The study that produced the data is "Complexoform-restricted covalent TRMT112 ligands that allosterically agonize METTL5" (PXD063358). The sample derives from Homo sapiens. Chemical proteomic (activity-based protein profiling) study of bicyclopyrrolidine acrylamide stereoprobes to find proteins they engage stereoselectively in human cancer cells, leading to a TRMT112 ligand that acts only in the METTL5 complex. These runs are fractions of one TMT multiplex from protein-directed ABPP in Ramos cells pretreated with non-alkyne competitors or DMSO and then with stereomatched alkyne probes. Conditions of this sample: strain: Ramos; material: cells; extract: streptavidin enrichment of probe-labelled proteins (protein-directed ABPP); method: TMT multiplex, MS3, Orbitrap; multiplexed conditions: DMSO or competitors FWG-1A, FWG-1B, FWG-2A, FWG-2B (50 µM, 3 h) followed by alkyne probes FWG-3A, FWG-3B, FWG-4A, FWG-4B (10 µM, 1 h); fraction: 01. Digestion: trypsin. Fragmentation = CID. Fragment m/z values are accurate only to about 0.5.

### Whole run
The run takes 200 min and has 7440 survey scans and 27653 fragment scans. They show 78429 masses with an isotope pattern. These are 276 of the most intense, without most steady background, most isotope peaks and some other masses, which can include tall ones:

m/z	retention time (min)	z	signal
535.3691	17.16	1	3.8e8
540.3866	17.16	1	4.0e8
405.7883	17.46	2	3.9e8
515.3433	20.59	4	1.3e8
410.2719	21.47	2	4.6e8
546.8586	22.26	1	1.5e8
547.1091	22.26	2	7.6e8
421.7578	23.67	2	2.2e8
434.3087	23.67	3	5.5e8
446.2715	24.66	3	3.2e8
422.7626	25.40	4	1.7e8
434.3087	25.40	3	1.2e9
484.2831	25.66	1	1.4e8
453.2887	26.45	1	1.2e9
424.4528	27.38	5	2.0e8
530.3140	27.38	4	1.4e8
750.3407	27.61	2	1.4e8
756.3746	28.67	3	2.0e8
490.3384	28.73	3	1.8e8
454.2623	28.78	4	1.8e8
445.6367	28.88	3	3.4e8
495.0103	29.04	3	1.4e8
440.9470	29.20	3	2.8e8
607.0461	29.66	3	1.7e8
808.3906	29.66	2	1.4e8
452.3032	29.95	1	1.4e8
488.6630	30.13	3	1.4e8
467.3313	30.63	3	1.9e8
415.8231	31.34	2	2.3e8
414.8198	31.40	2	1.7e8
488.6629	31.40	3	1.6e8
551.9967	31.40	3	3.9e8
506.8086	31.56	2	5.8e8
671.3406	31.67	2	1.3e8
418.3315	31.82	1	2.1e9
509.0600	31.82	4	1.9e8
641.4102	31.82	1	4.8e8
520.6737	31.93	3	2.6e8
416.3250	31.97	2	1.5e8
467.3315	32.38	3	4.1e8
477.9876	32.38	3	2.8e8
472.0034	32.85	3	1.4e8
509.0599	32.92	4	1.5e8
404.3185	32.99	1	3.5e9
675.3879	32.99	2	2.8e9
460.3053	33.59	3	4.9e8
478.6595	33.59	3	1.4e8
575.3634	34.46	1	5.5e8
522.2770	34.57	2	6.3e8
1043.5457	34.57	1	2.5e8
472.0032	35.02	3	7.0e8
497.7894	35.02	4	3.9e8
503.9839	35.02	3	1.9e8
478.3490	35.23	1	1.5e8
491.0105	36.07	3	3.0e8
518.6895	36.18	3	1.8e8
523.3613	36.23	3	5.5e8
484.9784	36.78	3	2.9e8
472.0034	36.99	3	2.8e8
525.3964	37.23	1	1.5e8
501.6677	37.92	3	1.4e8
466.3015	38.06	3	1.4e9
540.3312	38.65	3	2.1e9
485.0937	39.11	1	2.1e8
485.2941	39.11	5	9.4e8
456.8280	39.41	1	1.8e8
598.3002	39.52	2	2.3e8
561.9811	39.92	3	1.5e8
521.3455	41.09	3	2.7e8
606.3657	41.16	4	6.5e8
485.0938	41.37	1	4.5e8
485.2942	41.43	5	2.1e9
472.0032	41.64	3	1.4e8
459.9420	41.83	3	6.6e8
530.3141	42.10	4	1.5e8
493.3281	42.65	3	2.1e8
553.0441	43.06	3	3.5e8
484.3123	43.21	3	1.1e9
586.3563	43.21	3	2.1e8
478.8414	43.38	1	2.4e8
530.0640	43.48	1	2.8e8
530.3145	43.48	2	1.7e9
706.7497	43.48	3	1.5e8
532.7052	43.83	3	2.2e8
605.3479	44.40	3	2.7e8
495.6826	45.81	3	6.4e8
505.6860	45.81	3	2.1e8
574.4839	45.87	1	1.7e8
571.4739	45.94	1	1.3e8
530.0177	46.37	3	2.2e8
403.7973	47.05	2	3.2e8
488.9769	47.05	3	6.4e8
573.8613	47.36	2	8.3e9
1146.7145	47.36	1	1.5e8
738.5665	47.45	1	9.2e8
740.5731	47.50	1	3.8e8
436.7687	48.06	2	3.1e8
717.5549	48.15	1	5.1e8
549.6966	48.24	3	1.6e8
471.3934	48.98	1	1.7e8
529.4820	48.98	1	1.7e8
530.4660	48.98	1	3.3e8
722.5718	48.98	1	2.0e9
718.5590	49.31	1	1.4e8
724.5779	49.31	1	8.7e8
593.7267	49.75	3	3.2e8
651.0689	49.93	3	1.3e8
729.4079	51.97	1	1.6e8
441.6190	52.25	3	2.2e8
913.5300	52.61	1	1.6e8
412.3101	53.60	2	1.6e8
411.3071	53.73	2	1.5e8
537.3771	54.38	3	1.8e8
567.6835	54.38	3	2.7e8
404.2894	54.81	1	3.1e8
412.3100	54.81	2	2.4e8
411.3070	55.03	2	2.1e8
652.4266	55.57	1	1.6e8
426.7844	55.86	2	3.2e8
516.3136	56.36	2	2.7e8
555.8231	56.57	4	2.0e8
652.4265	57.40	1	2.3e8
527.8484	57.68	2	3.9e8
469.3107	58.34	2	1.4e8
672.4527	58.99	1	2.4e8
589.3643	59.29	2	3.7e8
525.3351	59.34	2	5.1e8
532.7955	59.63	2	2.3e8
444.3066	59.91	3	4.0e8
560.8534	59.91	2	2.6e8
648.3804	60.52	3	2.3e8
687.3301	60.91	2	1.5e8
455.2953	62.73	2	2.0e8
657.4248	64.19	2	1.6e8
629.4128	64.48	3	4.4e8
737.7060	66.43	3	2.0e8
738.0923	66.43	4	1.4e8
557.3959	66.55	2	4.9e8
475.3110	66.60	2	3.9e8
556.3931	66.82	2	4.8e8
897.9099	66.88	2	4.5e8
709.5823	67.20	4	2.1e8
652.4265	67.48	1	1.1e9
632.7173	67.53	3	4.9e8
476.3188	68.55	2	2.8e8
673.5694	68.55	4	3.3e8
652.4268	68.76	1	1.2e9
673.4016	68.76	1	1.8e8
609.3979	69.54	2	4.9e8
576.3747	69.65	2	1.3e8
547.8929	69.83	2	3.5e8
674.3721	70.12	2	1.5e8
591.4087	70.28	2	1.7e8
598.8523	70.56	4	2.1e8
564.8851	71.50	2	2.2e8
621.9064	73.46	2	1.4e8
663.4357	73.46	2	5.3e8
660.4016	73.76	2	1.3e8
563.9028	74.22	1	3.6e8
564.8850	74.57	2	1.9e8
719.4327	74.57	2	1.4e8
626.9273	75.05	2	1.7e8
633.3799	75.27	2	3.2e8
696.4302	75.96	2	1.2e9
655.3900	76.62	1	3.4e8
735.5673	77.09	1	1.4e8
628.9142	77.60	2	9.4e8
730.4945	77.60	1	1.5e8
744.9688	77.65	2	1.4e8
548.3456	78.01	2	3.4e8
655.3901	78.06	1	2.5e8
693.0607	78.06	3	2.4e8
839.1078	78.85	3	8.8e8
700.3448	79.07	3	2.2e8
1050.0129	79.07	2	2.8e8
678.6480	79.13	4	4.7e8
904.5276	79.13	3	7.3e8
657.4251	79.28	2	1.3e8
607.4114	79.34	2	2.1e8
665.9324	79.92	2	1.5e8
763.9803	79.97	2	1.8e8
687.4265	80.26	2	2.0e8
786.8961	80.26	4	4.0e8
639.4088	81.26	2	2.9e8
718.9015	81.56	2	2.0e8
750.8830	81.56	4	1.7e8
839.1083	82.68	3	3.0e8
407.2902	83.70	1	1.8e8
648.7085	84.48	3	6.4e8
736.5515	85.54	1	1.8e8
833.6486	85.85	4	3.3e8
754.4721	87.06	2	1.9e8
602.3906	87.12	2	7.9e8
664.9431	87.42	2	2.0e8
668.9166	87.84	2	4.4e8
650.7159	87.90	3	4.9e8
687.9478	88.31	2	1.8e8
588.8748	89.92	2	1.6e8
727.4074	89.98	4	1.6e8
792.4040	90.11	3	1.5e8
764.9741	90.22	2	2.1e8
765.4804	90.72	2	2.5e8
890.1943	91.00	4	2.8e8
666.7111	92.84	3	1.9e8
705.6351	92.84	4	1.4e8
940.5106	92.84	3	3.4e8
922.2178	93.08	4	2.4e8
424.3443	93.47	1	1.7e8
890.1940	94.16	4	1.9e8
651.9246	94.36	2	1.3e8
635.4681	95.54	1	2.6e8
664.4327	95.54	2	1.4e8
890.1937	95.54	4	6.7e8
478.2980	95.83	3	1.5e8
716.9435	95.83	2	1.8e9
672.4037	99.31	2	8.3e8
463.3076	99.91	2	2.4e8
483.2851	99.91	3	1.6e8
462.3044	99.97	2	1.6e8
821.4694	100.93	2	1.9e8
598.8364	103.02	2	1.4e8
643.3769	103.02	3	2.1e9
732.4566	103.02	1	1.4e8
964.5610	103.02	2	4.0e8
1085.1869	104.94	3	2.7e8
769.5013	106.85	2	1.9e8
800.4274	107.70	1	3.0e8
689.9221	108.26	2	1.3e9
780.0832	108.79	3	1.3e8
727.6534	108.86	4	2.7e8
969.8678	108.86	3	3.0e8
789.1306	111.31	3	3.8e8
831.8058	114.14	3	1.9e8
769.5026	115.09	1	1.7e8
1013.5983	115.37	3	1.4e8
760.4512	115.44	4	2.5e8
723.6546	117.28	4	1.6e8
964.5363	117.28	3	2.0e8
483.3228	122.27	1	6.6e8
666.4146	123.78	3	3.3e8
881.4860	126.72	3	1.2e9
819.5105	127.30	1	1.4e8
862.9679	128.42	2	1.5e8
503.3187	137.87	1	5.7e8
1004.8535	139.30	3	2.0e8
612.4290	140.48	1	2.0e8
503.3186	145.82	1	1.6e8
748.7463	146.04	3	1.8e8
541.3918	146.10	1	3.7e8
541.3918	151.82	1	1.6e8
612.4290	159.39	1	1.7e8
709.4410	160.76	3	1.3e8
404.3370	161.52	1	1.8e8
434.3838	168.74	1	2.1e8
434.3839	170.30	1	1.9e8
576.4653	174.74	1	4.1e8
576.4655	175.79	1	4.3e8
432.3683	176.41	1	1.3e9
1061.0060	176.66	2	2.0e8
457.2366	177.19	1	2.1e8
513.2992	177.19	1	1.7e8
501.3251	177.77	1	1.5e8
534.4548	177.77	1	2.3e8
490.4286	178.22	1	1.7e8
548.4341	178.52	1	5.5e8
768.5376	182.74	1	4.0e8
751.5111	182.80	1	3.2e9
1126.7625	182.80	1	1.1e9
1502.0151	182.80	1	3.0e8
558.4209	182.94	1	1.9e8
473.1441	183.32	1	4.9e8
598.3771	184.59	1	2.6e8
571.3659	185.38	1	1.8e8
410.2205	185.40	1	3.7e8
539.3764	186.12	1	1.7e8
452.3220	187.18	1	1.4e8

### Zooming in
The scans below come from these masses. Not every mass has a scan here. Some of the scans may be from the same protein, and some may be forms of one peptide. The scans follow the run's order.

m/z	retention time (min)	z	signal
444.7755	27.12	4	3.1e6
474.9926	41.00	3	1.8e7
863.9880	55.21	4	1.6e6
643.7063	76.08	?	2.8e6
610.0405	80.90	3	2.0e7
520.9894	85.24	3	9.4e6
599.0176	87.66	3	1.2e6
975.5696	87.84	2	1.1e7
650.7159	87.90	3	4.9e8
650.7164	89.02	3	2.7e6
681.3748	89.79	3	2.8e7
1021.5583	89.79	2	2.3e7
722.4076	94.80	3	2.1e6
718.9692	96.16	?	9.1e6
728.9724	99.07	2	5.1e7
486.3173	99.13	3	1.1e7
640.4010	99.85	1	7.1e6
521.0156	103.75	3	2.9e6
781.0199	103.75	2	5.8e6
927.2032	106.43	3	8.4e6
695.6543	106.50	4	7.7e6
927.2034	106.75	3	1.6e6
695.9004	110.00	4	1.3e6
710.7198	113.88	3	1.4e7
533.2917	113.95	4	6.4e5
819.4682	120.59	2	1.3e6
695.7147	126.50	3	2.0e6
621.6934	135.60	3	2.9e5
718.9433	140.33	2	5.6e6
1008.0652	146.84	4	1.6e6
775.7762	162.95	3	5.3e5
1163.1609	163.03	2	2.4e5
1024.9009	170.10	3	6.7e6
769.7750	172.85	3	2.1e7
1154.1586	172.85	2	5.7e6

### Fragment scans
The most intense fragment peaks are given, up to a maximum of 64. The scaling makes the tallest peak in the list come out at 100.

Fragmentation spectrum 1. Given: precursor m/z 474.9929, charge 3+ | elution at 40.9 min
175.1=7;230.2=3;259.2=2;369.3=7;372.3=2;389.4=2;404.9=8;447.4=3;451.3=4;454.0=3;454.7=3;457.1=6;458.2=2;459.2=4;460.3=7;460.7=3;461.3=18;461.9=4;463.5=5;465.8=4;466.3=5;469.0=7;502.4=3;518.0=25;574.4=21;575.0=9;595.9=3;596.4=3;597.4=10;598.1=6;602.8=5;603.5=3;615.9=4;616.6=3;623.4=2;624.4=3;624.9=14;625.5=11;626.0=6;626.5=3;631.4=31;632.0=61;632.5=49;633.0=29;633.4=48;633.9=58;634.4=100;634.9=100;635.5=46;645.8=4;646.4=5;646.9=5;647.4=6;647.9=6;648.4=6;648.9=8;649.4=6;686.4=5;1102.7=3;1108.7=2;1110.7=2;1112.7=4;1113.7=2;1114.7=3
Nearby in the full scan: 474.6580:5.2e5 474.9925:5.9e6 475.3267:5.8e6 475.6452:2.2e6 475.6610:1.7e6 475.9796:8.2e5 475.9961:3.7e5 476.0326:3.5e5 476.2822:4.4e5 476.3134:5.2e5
Annotation: 175.1 y1 +R; 389.4 y3 +LT; 502.4 y4 +I; 686.4 y6 +AI; 404.9 b2++ +[+304.2071]-K[+304.2071]A; 461.3 b3++ +I; 518.0 b4++ +I; 574.4 b5++ +L; 624.9 b6++ +T; 259.2 y2-NH3; 597.4 y5-H2O
Candidate: [+304.2071]-K[+304.2071]AIILTR (0.90)

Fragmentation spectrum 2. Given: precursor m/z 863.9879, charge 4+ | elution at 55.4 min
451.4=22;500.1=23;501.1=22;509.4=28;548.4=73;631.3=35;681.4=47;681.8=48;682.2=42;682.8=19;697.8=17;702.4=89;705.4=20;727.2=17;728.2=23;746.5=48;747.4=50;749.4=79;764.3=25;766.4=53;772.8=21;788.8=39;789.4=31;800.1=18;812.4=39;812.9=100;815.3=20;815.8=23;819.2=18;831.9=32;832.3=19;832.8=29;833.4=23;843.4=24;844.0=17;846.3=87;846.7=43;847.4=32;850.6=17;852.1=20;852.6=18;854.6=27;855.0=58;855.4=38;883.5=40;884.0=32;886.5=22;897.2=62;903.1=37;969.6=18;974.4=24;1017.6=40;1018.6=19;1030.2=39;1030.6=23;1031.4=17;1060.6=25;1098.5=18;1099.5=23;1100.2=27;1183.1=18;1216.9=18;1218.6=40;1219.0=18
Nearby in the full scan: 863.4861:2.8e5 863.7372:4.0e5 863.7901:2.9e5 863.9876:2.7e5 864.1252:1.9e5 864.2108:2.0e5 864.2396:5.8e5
Annotation: 451.4 y1 +K[+304.2071]; 548.4 y2 +P; 746.5 y4 +PT; 833.4 y5 +S; 1017.6 y7 +PS; 509.4 y7++; 681.8 y11++; 844.0 y14++ +PNN; 1060.6 y15++ +K[+304.2071]; 883.5 b8++; 1183.1 b14++; 1218.6 b15++ +A; 903.1 b18+++ +PSS; 1018.6 y7 13C
Candidate: [+304.2071]-K[+304.2071]FSGFSAK[+304.2071]PNNSGEAPSSPTPK[+304.2071] picked at isotope +1 (0.80)

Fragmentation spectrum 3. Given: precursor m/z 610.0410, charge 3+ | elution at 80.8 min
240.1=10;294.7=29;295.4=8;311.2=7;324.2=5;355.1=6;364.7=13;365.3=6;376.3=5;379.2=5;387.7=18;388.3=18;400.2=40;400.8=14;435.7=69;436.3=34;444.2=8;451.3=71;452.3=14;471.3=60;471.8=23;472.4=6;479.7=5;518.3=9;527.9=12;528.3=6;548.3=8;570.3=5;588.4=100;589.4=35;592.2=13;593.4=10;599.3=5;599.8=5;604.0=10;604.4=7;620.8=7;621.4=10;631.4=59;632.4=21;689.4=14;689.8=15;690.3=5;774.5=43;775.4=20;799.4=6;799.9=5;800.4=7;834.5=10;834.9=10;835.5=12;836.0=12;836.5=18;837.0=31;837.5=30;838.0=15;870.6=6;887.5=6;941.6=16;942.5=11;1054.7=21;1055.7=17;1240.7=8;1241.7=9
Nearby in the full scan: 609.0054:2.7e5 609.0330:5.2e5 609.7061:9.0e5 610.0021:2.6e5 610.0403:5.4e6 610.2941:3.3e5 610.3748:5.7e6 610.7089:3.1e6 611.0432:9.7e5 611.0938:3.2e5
Annotation: 451.3 y1 +K[+304.2071]; 588.4 y2 +H; 294.7 y2++; 774.5 y3 +W; 387.7 y3++; 887.5 y4 +L; 444.2 y4++; 479.7 y5++ +A; 599.3 y8++ +PAA; 376.3 b1 +[+304.2071]-A; 518.3 b3 +AA; 631.4 b4 +L; 364.7 b5++ +P; 799.4 b6 +A; 435.7 b7++ +A; 941.6 b8 +A; 471.3 b8++; 1054.7 b9 +L; 527.9 b9++; 1240.7 b10 +W; 620.8 b10++; 689.8 b11++ +H; 570.3 y2-H2O; 400.2 b6++ or y8+++; 604.0 precursor-H2O+++; 452.3 y1 13C; 589.4 y2 13C; 632.4 b4 13C; 775.4 y3 13C; 942.5 b8 13C; 1055.7 b9 13C
Candidate: [+304.2071]-AAALPAAALWHK[+304.2071] (0.99)

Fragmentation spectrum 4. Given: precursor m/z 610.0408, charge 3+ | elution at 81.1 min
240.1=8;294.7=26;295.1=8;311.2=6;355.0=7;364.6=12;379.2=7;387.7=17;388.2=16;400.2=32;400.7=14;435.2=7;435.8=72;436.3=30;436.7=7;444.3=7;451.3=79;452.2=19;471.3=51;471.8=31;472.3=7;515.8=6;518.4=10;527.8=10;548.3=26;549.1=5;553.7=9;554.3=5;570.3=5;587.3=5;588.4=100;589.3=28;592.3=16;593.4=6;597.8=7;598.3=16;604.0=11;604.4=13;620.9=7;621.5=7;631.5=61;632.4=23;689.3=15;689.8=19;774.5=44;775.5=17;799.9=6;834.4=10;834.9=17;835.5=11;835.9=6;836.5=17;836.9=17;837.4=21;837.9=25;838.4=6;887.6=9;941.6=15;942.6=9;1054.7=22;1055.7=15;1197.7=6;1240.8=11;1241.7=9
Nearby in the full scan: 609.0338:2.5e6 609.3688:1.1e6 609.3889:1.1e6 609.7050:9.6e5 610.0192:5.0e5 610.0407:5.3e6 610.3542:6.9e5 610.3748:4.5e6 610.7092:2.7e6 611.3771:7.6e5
The same precursor as scan 3 and at about the same time. Shared peaks include that scan's b11++, y1, y2, y2++, y3, y3++, y4 and y4++.
Annotation: 451.3 y1 +K[+304.2071]; 588.4 y2 +H; 294.7 y2++; 774.5 y3 +W; 387.7 y3++; 887.6 y4 +L; 444.3 y4++; 1197.7 y8; 518.4 b3 +[+304.2071]-AAA; 631.5 b4 +L; 435.8 b7++ +PAA; 941.6 b8 +A; 471.3 b8++; 1054.7 b9 +L; 527.8 b9++; 1240.8 b10 +W; 620.9 b10++; 689.8 b11++ +H; 570.3 y2-H2O; 400.2 b6++ or y8+++; 604.4 precursor-H2O+++; 452.2 y1 13C; 589.3 y2 13C; 632.4 b4 13C; 775.5 y3 13C; 942.6 b8 13C; 1055.7 b9 13C; 1241.7 b10 13C
Candidate: [+304.2071]-AAALPAAALWHK[+304.2071] (0.99)

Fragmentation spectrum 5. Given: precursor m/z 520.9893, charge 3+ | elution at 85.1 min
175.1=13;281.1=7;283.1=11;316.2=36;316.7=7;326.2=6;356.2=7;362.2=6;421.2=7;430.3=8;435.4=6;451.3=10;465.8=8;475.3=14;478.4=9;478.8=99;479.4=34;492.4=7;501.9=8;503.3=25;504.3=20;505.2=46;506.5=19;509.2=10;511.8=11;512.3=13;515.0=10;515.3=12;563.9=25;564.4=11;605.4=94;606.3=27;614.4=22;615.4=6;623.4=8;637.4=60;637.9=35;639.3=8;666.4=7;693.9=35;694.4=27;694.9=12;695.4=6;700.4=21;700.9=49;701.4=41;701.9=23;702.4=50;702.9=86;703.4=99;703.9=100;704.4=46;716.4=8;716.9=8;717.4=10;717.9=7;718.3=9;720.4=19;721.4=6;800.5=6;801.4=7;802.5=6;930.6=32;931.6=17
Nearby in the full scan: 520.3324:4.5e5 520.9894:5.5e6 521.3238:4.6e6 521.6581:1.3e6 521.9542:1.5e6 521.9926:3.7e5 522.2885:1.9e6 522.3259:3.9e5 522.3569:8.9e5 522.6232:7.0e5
Annotation: 175.1 y1 +R; 435.4 y3 +FL; 506.5 y4 +A; 605.4 y5 +V; 720.4 y6 +D; 930.6 y8 +PL; 465.8 y8++; 362.2 b1 +[+304.2071]-G; 475.3 b2 +L; 316.2 b3++ +R; 421.2 b5++ +PL; 478.8 b6++ +D; 563.9 b8++ +VA; 637.4 b9++ +F; 693.9 b10++ +L; 614.4 b3-NH3; 515.3 precursor-H2O+++; 606.3 y5 13C; 615.4 b3-NH3 13C; 721.4 y6 13C; 931.6 y8 13C
Candidate: [+304.2071]-GLRPLDVAFLR (0.99)

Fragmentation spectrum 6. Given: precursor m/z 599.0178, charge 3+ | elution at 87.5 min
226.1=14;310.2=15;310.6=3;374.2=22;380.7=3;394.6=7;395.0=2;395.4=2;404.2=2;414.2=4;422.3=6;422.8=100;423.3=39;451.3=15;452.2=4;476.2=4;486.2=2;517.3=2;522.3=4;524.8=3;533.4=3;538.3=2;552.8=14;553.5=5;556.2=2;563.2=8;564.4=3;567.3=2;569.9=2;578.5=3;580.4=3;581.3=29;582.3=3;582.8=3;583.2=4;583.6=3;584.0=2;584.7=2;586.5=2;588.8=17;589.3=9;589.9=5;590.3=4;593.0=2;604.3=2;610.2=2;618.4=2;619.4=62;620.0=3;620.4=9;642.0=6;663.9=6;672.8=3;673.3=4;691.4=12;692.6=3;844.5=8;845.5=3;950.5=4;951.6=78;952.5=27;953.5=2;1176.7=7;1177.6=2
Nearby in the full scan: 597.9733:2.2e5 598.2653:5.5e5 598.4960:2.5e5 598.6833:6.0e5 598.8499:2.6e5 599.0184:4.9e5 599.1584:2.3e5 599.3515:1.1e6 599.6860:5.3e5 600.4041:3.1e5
Annotation: 451.3 y1 +K[+304.2071]; 226.1 y1++; 522.3 y2 +A; 619.4 y3 +P; 310.2 y3++; 374.2 y4++ +Q; 844.5 y5 +P; 422.8 y5++; 552.8 y7++ +PY; 691.4 b3 +[+304.2071]-ISW; 951.6 b5 +PY; 524.8 b6++ +P; 1176.7 b7 +Q; 588.8 b7++; 672.8 b9++ +PA; 663.9 b9-H2O++; 452.2 y1 13C; 692.6 b3 13C; 845.5 y5 13C; 952.5 b5 13C; 1177.6 b7 13C
Candidate: [+304.2071]-ISWPYPQPAK[+304.2071] (0.99)

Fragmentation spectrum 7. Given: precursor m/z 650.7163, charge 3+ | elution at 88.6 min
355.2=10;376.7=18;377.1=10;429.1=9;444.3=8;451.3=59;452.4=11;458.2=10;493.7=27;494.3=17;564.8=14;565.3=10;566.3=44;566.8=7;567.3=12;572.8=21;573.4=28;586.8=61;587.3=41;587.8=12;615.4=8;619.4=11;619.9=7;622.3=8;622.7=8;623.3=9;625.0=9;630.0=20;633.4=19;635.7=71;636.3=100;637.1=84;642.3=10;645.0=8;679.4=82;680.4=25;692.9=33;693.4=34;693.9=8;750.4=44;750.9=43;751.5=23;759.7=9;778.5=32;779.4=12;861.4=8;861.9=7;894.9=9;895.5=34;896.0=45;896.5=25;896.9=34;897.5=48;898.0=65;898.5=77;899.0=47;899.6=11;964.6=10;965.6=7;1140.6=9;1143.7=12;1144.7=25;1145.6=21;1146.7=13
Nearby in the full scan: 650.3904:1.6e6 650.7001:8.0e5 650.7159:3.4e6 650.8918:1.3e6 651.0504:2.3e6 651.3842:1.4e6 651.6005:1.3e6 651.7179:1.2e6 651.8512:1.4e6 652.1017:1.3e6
Annotation: 451.3 y1 +K[+304.2071]; 679.4 y3 +DL; 693.4 y9++; 565.3 b2 +[+304.2071]-M[+15.9949]L; 1143.7 b7; 572.8 b7++; 750.9 b10++ +QDL; 636.3 b8++ or a3; 645.0 precursor-H2O+++; 680.4 y3 13C
Candidate: [+304.2071]-M[+15.9949]LVQTHLQDLK[+304.2071] (0.90)

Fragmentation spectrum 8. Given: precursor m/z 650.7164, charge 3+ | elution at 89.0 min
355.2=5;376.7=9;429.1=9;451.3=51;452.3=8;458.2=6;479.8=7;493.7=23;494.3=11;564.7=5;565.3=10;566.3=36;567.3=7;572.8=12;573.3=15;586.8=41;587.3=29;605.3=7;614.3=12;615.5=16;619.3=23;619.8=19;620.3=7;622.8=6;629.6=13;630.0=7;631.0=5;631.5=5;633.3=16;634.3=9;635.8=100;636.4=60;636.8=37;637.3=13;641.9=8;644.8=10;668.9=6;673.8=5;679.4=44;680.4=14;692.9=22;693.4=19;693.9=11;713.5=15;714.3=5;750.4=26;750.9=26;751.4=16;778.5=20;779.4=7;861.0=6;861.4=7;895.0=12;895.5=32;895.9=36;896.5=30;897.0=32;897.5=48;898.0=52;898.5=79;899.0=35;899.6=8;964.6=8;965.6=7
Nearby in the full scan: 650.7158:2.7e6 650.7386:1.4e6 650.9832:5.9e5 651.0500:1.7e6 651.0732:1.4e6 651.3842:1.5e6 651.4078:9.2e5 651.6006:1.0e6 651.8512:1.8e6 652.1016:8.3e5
Same precursor as scan 7 and at about the same time. Recurring here: that scan's b2, b7++, b10++, y1, y3 and y9++.
Annotation: 451.3 y1 +K[+304.2071]; 679.4 y3 +DL; 693.4 y9++; 565.3 b2 +[+304.2071]-M[+15.9949]L; 572.8 b7++; 750.9 b10++ +QDL; 636.4 a3 or b8++; 644.8 precursor-H2O+++; 680.4 y3 13C
Candidate: [+304.2071]-M[+15.9949]LVQTHLQDLK[+304.2071] (0.85)

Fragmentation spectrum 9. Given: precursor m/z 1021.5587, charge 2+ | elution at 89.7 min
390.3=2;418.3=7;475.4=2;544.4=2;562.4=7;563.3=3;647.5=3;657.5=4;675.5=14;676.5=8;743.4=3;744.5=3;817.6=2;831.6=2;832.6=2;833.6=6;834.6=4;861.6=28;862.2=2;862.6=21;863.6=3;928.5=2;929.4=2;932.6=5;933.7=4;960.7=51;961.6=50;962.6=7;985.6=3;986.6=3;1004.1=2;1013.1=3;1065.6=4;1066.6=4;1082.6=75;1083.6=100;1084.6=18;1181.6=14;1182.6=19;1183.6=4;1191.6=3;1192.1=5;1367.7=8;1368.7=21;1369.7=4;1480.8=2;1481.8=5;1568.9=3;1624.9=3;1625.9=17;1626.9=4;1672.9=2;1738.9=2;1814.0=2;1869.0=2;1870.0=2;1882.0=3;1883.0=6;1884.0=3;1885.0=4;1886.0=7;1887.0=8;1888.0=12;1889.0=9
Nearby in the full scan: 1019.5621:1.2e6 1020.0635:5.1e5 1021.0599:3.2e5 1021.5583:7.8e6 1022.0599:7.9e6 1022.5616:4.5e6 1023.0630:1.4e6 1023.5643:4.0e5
Annotation: 743.4 y8; 928.5 y10 +GQ; 985.6 y11 +G; 1082.6 y12 +P; 1181.6 y13 +V; 1367.7 y14 +W; 1480.8 y15 +L; 1624.9 y17 +GS; 418.3 b1 +[+304.2071]-L; 475.4 b2 +G; 562.4 b3 +S; 675.5 b4 +L; 861.6 b5 +W; 960.7 b6 +V; 1065.6 y12-NH3; 544.4 b3-H2O; 657.5 b4-H2O; 390.3 a1; 647.5 a4; 833.6 a5; 932.6 a6; 563.3 b3 13C; 676.5 b4 13C
Candidate: [+304.2071]-LGSLWVPGGQGGSGNPVR (0.99)

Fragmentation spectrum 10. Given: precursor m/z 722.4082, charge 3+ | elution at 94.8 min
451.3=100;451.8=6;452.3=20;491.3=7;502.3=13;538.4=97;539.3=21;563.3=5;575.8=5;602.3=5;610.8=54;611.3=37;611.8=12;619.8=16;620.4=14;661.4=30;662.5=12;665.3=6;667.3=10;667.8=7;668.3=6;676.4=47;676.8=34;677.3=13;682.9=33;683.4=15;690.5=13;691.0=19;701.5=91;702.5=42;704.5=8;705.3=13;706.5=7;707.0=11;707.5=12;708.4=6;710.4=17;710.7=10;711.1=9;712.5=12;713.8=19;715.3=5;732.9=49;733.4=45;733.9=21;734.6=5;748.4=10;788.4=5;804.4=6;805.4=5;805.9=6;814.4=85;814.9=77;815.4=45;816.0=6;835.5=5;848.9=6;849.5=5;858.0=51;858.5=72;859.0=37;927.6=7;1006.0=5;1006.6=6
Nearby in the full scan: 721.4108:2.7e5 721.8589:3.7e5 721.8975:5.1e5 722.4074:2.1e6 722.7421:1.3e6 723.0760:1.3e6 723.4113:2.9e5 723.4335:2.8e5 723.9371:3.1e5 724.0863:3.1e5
Annotation: 451.3 y1 +K[+304.2071]; 538.4 y2 +S; 701.5 y3 +Y; 927.6 y5 +LL; 491.3 b1 +[+304.2071]-W; 661.4 b3 +AV; 748.4 b4 +S; 835.5 b5 +S; 619.8 b10++; 676.4 b11++ +L; 732.9 b12++ +L; 814.9 b13++ +Y; 858.0 b14++ +S; 683.4 y3-H2O; 610.8 b10-H2O++; 539.3 y2 13C; 662.5 b3 13C; 702.5 y3 13C
Candidate: [+304.2071]-WAVSSGSSTALLYSK[+304.2071] (0.99)

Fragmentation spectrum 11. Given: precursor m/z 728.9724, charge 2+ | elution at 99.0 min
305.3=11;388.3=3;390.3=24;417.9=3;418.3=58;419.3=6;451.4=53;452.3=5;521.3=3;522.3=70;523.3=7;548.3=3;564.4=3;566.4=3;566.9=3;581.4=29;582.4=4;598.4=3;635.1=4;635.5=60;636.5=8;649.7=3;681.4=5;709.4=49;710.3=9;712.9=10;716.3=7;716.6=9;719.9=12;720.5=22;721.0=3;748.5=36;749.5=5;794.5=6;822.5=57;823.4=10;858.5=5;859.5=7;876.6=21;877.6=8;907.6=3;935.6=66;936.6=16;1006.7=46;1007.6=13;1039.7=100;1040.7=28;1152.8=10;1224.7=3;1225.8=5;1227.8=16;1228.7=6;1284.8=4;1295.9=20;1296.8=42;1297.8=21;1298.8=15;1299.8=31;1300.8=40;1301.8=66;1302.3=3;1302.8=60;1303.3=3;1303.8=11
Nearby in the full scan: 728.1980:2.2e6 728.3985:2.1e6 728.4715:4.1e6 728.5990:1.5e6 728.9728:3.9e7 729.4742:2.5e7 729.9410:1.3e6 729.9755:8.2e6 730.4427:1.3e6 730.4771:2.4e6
Annotation: 451.4 y1 +K[+304.2071]; 522.3 y2 +A; 635.5 y3 +L; 748.5 y4 +L; 876.6 y5 +Q; 1039.7 y6 +Y; 418.3 b1 +[+304.2071]-I; 581.4 b2 +Y; 709.4 b3 +Q; 822.5 b4 +L; 935.6 b5 +L; 1006.7 b6 +A; 859.5 y5-NH3; 564.4 b2-NH3; 390.3 a1; 681.4 a3; 794.5 a4; 907.6 a5; 719.9 precursor-H2O++; 419.3 b1 13C; 452.3 y1 13C; 523.3 y2 13C; 582.4 b2 13C; 636.5 y3 13C; 710.3 b3 13C; 749.5 y4 13C; 823.4 b4 13C; 877.6 y5 13C; 936.6 b5 13C; 1007.6 b6 13C; 1040.7 y6 13C
Candidate: [+304.2071]-IYQLLAK[+304.2071] (0.99)

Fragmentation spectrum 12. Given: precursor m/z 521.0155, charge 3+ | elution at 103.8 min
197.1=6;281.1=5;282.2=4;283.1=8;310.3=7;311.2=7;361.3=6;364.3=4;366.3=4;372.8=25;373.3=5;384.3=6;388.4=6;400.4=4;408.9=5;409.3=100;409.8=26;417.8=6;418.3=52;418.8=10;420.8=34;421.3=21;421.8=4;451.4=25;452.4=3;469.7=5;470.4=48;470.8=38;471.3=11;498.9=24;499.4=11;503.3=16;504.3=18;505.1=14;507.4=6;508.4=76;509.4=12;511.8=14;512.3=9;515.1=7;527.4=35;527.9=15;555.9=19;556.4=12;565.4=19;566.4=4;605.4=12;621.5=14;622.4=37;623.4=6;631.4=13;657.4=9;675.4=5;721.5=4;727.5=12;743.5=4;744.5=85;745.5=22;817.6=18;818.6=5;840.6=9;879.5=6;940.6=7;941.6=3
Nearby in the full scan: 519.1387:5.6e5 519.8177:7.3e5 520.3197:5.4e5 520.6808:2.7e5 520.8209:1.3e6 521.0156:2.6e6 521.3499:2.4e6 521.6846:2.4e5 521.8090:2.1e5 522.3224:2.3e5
Annotation: 451.4 y1 +K[+304.2071]; 508.4 y2 +G; 621.5 y3 +I; 817.6 y5 +PV; 409.3 y5++; 631.4 b3 +[+304.2071]-VNI; 744.5 b4 +I; 372.8 b4++; 421.3 b5++ +P; 940.6 b6 +V; 470.8 b6++; 527.4 b7++ +I; 555.9 b8++ +G; 727.5 b4-NH3; 452.4 y1 13C; 509.4 y2 13C; 745.5 b4 13C; 818.6 y5 13C; 941.6 b6 13C
Candidate: [+304.2071]-VNIIPVIGK[+304.2071] (0.98)

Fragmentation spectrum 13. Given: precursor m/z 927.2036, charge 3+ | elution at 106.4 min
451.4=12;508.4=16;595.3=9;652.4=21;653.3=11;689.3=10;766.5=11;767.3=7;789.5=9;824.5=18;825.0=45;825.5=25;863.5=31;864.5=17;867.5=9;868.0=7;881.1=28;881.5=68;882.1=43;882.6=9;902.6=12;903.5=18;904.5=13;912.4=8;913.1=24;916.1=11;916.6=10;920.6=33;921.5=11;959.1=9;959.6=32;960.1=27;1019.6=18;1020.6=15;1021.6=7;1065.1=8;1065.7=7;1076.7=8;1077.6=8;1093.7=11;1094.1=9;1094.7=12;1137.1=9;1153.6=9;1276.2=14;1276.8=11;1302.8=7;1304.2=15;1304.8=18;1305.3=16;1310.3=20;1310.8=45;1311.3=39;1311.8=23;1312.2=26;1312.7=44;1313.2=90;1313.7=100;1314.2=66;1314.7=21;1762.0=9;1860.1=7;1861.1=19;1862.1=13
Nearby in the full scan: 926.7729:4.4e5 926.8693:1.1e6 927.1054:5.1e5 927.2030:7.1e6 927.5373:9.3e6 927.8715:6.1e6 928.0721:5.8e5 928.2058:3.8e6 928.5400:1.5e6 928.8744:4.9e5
Annotation: 451.4 y1 +K[+304.2071]; 508.4 y2 +G; 595.3 y3 +S; 652.4 y4 +G; 766.5 y5 +N; 863.5 y6 +P; 920.6 y7 +G; 1019.6 y8 +V; 1304.8 y11 +TAL; 1093.7 b7; 881.1 b14++; 1860.1 b15 +V; 959.1 b16++ +G; 1137.1 b20++; 902.6 y7-H2O; 903.5 y7-NH3; 913.1 y16-H2O++; 1076.7 b7-NH3; 1065.7 a7; 824.5 b5 or b13++; 1094.1 y19-NH3++ or y19-H2O++; 653.3 y4 13C; 767.3 y5 13C; 864.5 y6 13C; 904.5 y7-NH3 13C; 921.5 y7 13C; 1020.6 y8 13C
Candidate: [+304.2071]-GLTFTLRPGEVTALVGPNGSGK[+304.2071] (0.99)

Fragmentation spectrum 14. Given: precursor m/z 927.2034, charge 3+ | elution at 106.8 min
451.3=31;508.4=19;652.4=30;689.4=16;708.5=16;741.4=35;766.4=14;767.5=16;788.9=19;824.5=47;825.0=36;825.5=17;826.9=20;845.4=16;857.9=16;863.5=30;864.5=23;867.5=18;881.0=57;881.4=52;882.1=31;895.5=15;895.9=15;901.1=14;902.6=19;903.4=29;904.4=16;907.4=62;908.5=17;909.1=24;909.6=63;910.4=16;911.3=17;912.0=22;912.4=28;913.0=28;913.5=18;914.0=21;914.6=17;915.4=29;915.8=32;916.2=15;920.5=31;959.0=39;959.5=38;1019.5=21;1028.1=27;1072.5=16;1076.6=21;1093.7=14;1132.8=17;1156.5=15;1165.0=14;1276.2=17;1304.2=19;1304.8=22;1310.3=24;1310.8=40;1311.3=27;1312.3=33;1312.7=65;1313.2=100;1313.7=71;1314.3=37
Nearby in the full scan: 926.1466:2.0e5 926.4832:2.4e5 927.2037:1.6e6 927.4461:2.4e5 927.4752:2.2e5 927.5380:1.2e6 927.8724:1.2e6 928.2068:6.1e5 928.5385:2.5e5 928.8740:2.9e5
Same precursor as scan 13 and at about the same time. The peaks in common include that scan's y1, y2, y4, y5, y6, y7, y8 and y11.
Annotation: 451.3 y1 +K[+304.2071]; 508.4 y2 +G; 652.4 y4 +GS; 766.4 y5 +N; 863.5 y6 +P; 920.5 y7 +G; 1019.5 y8 +V; 1132.8 y9 +L; 1304.8 y11 +TA; 1093.7 b7; 788.9 b12++; 881.0 b14++ +AL; 959.0 b16++ +VG; 1165.0 b21++; 902.6 y7-H2O; 1076.6 b7-NH3; 824.5 b5 or b13++
Candidate: [+304.2071]-GLTFTLRPGEVTALVGPNGSGK[+304.2071] (0.99)

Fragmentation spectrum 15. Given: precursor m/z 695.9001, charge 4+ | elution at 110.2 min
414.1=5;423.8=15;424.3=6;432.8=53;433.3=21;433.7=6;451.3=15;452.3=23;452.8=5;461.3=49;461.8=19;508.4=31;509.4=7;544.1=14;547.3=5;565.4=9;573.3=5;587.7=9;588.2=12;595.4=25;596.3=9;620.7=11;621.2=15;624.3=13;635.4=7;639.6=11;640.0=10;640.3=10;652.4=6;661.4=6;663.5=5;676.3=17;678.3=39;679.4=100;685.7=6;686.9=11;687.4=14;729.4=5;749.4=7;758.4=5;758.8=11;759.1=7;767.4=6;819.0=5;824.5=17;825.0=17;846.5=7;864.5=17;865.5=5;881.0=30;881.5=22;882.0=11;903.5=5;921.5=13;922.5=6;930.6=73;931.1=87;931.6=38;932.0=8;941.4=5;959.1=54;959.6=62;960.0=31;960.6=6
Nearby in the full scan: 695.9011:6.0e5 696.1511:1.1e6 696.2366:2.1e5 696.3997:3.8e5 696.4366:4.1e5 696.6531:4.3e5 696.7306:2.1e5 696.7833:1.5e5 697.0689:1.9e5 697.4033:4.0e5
Against scan 13, the neutral mass is about 0.98 Da heavier. Recurring here: that scan's b14++, b16++, y1, y2, y3 and y4.
Annotation: 451.3 y1 +K[+304.2071]; 508.4 y2 +G; 595.4 y3 +S; 652.4 y4 +G; 767.4 y5 +N[+0.9840]; 864.5 y6 +P; 432.8 y6++; 921.5 y7 +G; 461.3 y7++; 547.3 b7++; 624.3 b9++ +PG; 881.0 b14++; 930.6 b15++ +V; 959.1 b16++ +G; 635.4 y4-NH3; 846.5 y6-H2O; 824.5 b5 or b13++; 509.4 y2 13C; 596.3 y3 13C; 865.5 y6 13C
Candidate: [+304.2071]-GLTFTLRPGEVTALVGPN[+0.9840]GSGK[+304.2071] (0.98)

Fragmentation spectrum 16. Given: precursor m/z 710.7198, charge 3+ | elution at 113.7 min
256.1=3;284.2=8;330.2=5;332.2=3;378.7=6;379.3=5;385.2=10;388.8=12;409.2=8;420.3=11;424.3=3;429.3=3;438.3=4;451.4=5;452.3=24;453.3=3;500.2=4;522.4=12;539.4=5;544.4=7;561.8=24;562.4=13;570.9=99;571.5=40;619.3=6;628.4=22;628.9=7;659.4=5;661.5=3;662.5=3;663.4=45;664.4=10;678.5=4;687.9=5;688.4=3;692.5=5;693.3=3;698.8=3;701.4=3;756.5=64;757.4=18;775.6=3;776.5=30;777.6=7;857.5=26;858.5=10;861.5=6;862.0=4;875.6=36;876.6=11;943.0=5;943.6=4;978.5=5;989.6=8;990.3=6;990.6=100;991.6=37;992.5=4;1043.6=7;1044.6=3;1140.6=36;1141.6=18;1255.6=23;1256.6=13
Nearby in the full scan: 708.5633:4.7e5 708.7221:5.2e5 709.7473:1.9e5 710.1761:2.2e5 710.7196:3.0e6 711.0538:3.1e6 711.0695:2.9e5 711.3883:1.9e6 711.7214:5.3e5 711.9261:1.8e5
Annotation: 409.2 y3 +YAR; 522.4 y4 +L; 659.4 y5 +H; 330.2 y5++; 756.5 y6 +P; 378.7 y6++; 857.5 y7 +T; 429.3 y7++; 1043.6 y8 +W; 1140.6 y9 +P; 570.9 y9++; 1255.6 y10 +D; 452.3 b1 +[+304.2071]-F; 663.4 b3 +PN; 776.5 b4 +L; 388.8 b4++; 875.6 b5 +V; 990.6 b6 +D; 544.4 b7++ +P; 687.9 b9++ +WT; 861.5 b12++ +PHL; 943.0 b13++ +Y; 978.5 b14++ +A; 420.3 y7-H2O++; 561.8 y9-H2O++; 424.3 a1; 628.4 y10++ or b8-H2O++; 453.3 b1 13C; 664.4 b3 13C; 757.4 y6 13C; 777.6 b4 13C; 858.5 y7 13C; 876.6 b5 13C; 991.6 b6 13C; 1044.6 y8 13C; 1141.6 y9 13C; 1256.6 y10 13C
Candidate: [+304.2071]-FPNLVDPWTPHLYAR (0.99)

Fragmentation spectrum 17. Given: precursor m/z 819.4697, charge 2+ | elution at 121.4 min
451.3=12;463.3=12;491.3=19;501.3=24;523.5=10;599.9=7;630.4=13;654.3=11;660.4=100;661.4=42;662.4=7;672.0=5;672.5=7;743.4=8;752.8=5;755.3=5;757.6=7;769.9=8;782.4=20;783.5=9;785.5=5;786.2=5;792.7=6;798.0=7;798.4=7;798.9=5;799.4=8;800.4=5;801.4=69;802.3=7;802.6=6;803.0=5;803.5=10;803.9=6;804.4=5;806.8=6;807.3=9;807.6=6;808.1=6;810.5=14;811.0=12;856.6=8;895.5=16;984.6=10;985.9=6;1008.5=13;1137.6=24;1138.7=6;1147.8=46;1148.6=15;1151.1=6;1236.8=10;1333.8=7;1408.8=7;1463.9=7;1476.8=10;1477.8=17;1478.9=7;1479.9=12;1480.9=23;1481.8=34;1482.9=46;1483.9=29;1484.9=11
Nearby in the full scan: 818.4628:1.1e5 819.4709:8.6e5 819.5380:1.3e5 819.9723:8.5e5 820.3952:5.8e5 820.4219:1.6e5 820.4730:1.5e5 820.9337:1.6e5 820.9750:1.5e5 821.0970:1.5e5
Annotation: 501.3 y4; 630.4 y5 +E; 743.4 y6 +L; 856.6 y7 +L; 984.6 y8 +Q; 1147.8 y9 +Y; 491.3 b1 +[+304.2071]-W; 654.3 b2 +Y; 782.4 b3 +Q; 895.5 b4 +L; 1008.5 b5 +L; 1137.6 b6 +E; 1236.8 b7 +V; 1463.9 b9 +QV; 463.3 a1; 810.5 precursor-H2O++; 783.5 b3 13C; 1138.7 b6 13C; 1148.6 y9 13C
Candidate: [+304.2071]-WYQLLEVQVR (0.99)

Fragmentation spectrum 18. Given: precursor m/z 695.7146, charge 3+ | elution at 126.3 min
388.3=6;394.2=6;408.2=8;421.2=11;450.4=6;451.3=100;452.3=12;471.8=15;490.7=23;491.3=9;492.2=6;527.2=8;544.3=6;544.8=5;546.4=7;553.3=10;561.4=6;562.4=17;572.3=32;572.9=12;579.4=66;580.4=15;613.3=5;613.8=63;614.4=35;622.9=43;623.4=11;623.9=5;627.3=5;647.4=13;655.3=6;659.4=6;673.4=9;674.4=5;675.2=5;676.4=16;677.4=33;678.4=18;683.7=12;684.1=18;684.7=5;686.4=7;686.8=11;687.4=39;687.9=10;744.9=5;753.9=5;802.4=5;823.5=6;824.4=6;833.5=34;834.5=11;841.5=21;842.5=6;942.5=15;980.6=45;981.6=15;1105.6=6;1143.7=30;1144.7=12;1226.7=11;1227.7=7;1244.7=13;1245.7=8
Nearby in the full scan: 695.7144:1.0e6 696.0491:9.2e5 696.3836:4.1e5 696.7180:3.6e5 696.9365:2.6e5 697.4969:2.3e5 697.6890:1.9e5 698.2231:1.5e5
Annotation: 451.3 y1 +K[+304.2071]; 579.4 y2 +Q; 841.5 y4 +FD; 421.2 y4++; 942.5 y5 +T; 471.8 y5++; 1105.6 y6 +Y; 553.3 y6++; 627.3 y7++ +F; 546.4 b2 +[+304.2071]-QL; 647.4 b3 +T; 833.5 b4 +W; 980.6 b5 +F; 490.7 b5++; 1143.7 b6 +Y; 572.3 b6++; 1244.7 b7 +T; 622.9 b7++; 753.9 b9++ +FD; 561.4 y2-H2O; 562.4 y2-NH3; 676.4 y3-H2O; 677.4 y3-NH3; 823.5 y4-H2O; 544.3 y6-H2O++; 1226.7 b7-H2O; 613.8 b7-H2O++; 687.4 b8-H2O++; 744.9 b9-H2O++; 452.3 y1 13C; 580.4 y2 13C; 678.4 y3-NH3 13C; 834.5 b4 13C; 842.5 y4 13C; 981.6 b5 13C; 1144.7 b6 13C; 1227.7 b7-H2O 13C; 1245.7 b7 13C
Candidate: [+304.2071]-QLTWFYTFDQK[+304.2071] (0.99)

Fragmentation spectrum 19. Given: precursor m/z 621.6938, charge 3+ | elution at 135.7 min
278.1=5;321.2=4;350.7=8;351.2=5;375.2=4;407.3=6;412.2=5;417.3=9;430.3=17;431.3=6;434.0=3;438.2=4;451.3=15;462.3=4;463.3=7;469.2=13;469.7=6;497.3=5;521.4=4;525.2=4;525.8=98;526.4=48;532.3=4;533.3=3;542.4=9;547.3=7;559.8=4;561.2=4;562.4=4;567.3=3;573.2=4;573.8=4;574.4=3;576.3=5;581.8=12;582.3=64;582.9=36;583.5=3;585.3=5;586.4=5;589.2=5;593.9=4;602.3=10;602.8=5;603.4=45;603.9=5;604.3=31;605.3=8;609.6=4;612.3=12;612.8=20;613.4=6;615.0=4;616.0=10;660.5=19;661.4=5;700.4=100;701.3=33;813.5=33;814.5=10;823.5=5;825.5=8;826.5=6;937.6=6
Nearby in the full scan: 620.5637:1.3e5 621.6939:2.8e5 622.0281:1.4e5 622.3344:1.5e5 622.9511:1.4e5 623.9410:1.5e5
Annotation: 375.2 y3 +ISR; 603.4 y5 +DI; 700.4 y6 +P; 350.7 y6++; 813.5 y7 +L; 407.3 y7++; 602.3 y10++ +YNL; 547.3 b3 +[+304.2071]-GNA; 660.5 b4 +I; 823.5 b5 +Y; 937.6 b6 +N; 469.2 b6++; 525.8 b7++ +L; 582.3 b8++ +L; 585.3 y5-H2O; 616.0 precursor-H2O+++; 661.4 b4 13C; 701.3 y6 13C; 814.5 y7 13C
Candidate: [+304.2071]-GNAIYNLLPDIISR (0.99)

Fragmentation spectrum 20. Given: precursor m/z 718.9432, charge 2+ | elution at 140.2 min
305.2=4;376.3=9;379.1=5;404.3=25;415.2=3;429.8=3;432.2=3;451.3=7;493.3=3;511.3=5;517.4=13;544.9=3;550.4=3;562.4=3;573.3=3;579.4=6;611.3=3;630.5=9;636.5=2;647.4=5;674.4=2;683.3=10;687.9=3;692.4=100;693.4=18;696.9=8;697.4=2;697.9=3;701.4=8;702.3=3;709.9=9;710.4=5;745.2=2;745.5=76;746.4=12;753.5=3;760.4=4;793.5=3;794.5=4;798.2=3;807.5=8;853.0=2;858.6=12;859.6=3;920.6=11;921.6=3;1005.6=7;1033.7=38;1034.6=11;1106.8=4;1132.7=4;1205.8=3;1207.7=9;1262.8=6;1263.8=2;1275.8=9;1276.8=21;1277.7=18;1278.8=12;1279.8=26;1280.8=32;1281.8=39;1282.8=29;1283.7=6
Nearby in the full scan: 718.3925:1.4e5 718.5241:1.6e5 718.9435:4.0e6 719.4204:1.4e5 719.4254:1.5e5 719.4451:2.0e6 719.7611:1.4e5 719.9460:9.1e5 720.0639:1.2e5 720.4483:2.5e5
Annotation: 432.2 y4; 579.4 y5 +F; 692.4 y6 +I; 807.5 y7 +D; 920.6 y8 +L; 1033.7 y9 +L; 404.3 b1 +[+304.2071]-V; 517.4 b2 +L; 630.5 b3 +L; 745.5 b4 +D; 858.6 b5 +I; 1005.6 b6 +F; 1106.8 b7 +T; 1262.8 b9 +GV; 562.4 y5-NH3; 674.4 y6-H2O; 376.3 a1; 709.9 precursor-H2O++; 693.4 y6 13C; 746.4 b4 13C; 859.6 b5 13C; 921.6 y8 13C; 1034.6 y9 13C; 1263.8 b9 13C
Candidate: [+304.2071]-VLLDIFTGVR (0.99)

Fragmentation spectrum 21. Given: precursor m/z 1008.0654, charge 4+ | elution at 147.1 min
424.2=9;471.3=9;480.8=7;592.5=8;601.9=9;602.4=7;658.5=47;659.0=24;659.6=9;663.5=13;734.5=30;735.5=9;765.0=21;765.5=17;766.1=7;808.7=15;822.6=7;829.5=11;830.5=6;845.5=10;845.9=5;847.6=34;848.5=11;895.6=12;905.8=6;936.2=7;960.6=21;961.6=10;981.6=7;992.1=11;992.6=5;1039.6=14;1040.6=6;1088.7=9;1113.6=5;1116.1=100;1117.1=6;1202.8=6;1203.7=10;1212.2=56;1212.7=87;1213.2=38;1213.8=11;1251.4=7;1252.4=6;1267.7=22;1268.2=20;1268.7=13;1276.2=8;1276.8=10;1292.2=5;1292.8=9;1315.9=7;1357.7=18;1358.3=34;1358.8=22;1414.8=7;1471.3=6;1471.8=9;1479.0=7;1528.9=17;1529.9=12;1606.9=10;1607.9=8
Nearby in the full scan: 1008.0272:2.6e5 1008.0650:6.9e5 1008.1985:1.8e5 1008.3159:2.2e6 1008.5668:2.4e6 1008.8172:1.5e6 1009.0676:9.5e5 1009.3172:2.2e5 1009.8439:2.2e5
Annotation: 829.5 y6; 1039.6 y8 +PL; 1528.9 y10 +GK[+304.2071]; 765.0 y10++; 822.6 y11++ +D; 992.1 y14++ +LLL; 1212.2 y19++; 808.7 y19+++; 1276.2 y20++ +Q; 1357.7 y21++ +Y; 905.8 y21+++; 1471.3 y23++ +NL; 981.6 y23+++; 592.5 b3 +[+304.2071]-STV; 663.5 b4 +A; 734.5 b5 +A; 847.6 b6 +L; 1088.7 b8 +LQ; 1202.8 b9 +N; 601.9 b9++; 1315.9 b10 +L; 658.5 b10++; 1479.0 b11 +Y; 1606.9 b12 +Q; 1251.4 b21++; 424.2 y3-NH3; 735.5 b5 13C; 830.5 y6 13C; 848.5 b6 13C; 1040.6 y8 13C; 1529.9 y10 13C; 1607.9 b12 13C
Candidate: [+304.2071]-STVAALLQNLYQPTGGQLLLDGK[+304.2071]PLPQYEHR (0.99)

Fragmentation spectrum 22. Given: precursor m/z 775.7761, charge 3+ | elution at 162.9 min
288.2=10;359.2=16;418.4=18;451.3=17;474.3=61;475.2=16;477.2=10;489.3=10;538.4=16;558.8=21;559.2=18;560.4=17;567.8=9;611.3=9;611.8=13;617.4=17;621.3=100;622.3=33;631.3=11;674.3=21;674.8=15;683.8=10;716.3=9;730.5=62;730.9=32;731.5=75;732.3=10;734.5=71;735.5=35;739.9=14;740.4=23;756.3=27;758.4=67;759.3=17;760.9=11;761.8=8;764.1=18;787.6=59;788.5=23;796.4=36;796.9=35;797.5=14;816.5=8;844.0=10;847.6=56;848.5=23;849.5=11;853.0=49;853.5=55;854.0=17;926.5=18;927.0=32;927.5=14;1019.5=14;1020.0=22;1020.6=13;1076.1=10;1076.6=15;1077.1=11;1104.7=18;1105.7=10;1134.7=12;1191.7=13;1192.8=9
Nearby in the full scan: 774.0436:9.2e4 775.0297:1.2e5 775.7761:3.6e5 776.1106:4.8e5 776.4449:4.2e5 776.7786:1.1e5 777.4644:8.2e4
Annotation: 288.2 y2 +LR; 359.2 y3 +A; 474.3 y4 +D; 621.3 y5 +F; 734.5 y6 +L; 847.6 y7 +L; 1104.7 y10 +GSL; 1191.7 y11 +S; 418.4 b1 +[+304.2071]-I; 489.3 b2 +A; 617.4 b4 +AG; 730.5 b5 +L; 787.6 b6 +G; 1134.7 b9 +PSY; 611.3 b10++ +S; 739.9 b13++ +GSL; 796.4 b14++ +L; 853.0 b15++ +L; 927.0 b16++ +F; 1076.1 b19++ +DAL; 730.9 b13-H2O++; 844.0 b15-H2O++; 475.2 y4 13C; 622.3 y5 13C; 735.5 y6 13C; 788.5 b6 13C; 848.5 y7 13C; 1105.7 y10 13C; 1192.8 y11 13C
Candidate: [+304.2071]-IAAGLGPSYSGSLLLFDALR (0.99)

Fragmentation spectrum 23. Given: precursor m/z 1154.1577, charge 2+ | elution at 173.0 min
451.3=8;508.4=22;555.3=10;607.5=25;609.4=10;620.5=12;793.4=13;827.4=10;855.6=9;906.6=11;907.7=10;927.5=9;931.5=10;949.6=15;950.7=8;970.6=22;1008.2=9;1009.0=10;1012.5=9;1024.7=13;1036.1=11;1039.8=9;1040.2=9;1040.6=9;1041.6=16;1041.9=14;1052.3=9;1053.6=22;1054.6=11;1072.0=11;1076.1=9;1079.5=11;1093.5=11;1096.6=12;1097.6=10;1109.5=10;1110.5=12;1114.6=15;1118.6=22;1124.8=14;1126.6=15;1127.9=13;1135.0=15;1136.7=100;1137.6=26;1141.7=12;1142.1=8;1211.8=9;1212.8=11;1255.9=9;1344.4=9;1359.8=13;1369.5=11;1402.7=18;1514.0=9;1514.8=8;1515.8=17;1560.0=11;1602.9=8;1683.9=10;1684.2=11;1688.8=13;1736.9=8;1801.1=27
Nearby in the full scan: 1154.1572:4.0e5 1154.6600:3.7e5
Annotation: 451.3 y1 +K[+304.2071]; 508.4 y2 +G; 607.5 y3 +V; 793.4 y5 +SV; 906.6 y6 +L; 1053.6 y7 +F; 1124.8 y8 +A; 1211.8 y9 +S; 620.5 b3 +[+304.2071]-LSD; 949.6 b6 +ESI; 1096.6 b7 +F; 931.5 b6-H2O; 950.7 b6 13C; 1054.6 y7 13C; 1097.6 b7 13C
Candidate: [+304.2071]-LSDESIFSAFLSVVGK[+304.2071] (0.99)

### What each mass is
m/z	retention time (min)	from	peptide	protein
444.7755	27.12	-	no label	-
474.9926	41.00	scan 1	[+304.2071]-K[+304.2071]AIILTR	NCAPD2
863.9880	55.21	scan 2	[+304.2071]-K[+304.2071]FSGFSAK[+304.2071]PNNSGEAPSSPTPK[+304.2071] picked at isotope +1 (uncertain)	LIG3, if the peptide is right
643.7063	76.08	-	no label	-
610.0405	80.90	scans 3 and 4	[+304.2071]-AAALPAAALWHK[+304.2071]	TAP1
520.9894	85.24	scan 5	[+304.2071]-GLRPLDVAFLR	SEPTIN1
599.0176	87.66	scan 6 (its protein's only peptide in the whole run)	[+304.2071]-ISWPYPQPAK[+304.2071]	GNL3L (rests on one peptide)
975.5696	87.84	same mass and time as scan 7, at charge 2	[+304.2071]-M[+15.9949]LVQTHLQDLK[+304.2071]	SEPTIN1
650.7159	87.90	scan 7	[+304.2071]-M[+15.9949]LVQTHLQDLK[+304.2071]	SEPTIN1
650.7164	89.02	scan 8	[+304.2071]-M[+15.9949]LVQTHLQDLK[+304.2071]	SEPTIN1
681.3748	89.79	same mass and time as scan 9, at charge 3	[+304.2071]-LGSLWVPGGQGGSGNPVR	TAP1
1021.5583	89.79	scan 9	[+304.2071]-LGSLWVPGGQGGSGNPVR	TAP1
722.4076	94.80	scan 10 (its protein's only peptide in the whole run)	[+304.2071]-WAVSSGSSTALLYSK[+304.2071]	TRIM24 (rests on one peptide)
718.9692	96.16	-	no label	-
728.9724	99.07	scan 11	[+304.2071]-IYQLLAK[+304.2071]	NCAPD2
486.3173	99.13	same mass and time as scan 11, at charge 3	[+304.2071]-IYQLLAK[+304.2071]	NCAPD2
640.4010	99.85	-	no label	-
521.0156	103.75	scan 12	[+304.2071]-VNIIPVIGK[+304.2071]	SEPTIN1
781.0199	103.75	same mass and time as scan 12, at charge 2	[+304.2071]-VNIIPVIGK[+304.2071]	SEPTIN1
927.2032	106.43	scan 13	[+304.2071]-GLTFTLRPGEVTALVGPNGSGK[+304.2071]	TAP1 (or a close relative)
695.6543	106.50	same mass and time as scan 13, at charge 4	[+304.2071]-GLTFTLRPGEVTALVGPNGSGK[+304.2071]	TAP1 (or a close relative)
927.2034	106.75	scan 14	[+304.2071]-GLTFTLRPGEVTALVGPNGSGK[+304.2071]	TAP1 (or a close relative)
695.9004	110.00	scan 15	[+304.2071]-GLTFTLRPGEVTALVGPN[+0.9840]GSGK[+304.2071]	TAP1 (or a close relative)
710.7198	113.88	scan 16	[+304.2071]-FPNLVDPWTPHLYAR	NCAPD2
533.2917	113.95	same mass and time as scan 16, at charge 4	[+304.2071]-FPNLVDPWTPHLYAR	NCAPD2
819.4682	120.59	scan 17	[+304.2071]-WYQLLEVQVR	TAP1
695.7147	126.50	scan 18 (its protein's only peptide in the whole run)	[+304.2071]-QLTWFYTFDQK[+304.2071]	CD48 (rests on one peptide)
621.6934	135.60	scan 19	[+304.2071]-GNAIYNLLPDIISR	NCAPD2
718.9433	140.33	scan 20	[+304.2071]-VLLDIFTGVR	LIG3
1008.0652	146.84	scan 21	[+304.2071]-STVAALLQNLYQPTGGQLLLDGK[+304.2071]PLPQYEHR	TAP1
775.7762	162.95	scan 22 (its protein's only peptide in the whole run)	[+304.2071]-IAAGLGPSYSGSLLLFDALR	MOCS3 (rests on one peptide)
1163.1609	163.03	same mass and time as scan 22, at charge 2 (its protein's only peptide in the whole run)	[+304.2071]-IAAGLGPSYSGSLLLFDALR	MOCS3 (rests on one peptide)
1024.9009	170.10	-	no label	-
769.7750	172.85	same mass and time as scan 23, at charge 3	[+304.2071]-LSDESIFSAFLSVVGK[+304.2071]	NCAPD2
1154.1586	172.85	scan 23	[+304.2071]-LSDESIFSAFLSVVGK[+304.2071]	NCAPD2

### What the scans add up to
- Scans 1, 11, 16, 19 and 23: 5 peptides of Condensin complex subunit 1 (NCAPD2, Q15021). These scans cover residues 520-526, 531-537, 1086-1100, 1160-1173 and 1254-1269 of its 1401 residues.
- Scans 3, 4, 9, 13, 14, 15, 17 and 21: 5 peptides of Antigen peptide transporter 1 (TAP1, Q03518). These scans cover residues 145-174, 348-357 and 523-575 of its 748 residues. 1 of the peptides could also come from a close relative.
- Scans 5, 7, 8 and 12: 3 peptides of Septin-1 (SEPTIN1, Q8WYJ6). These scans cover residues 152-162, 168-176 and 273-283 of its 372 residues.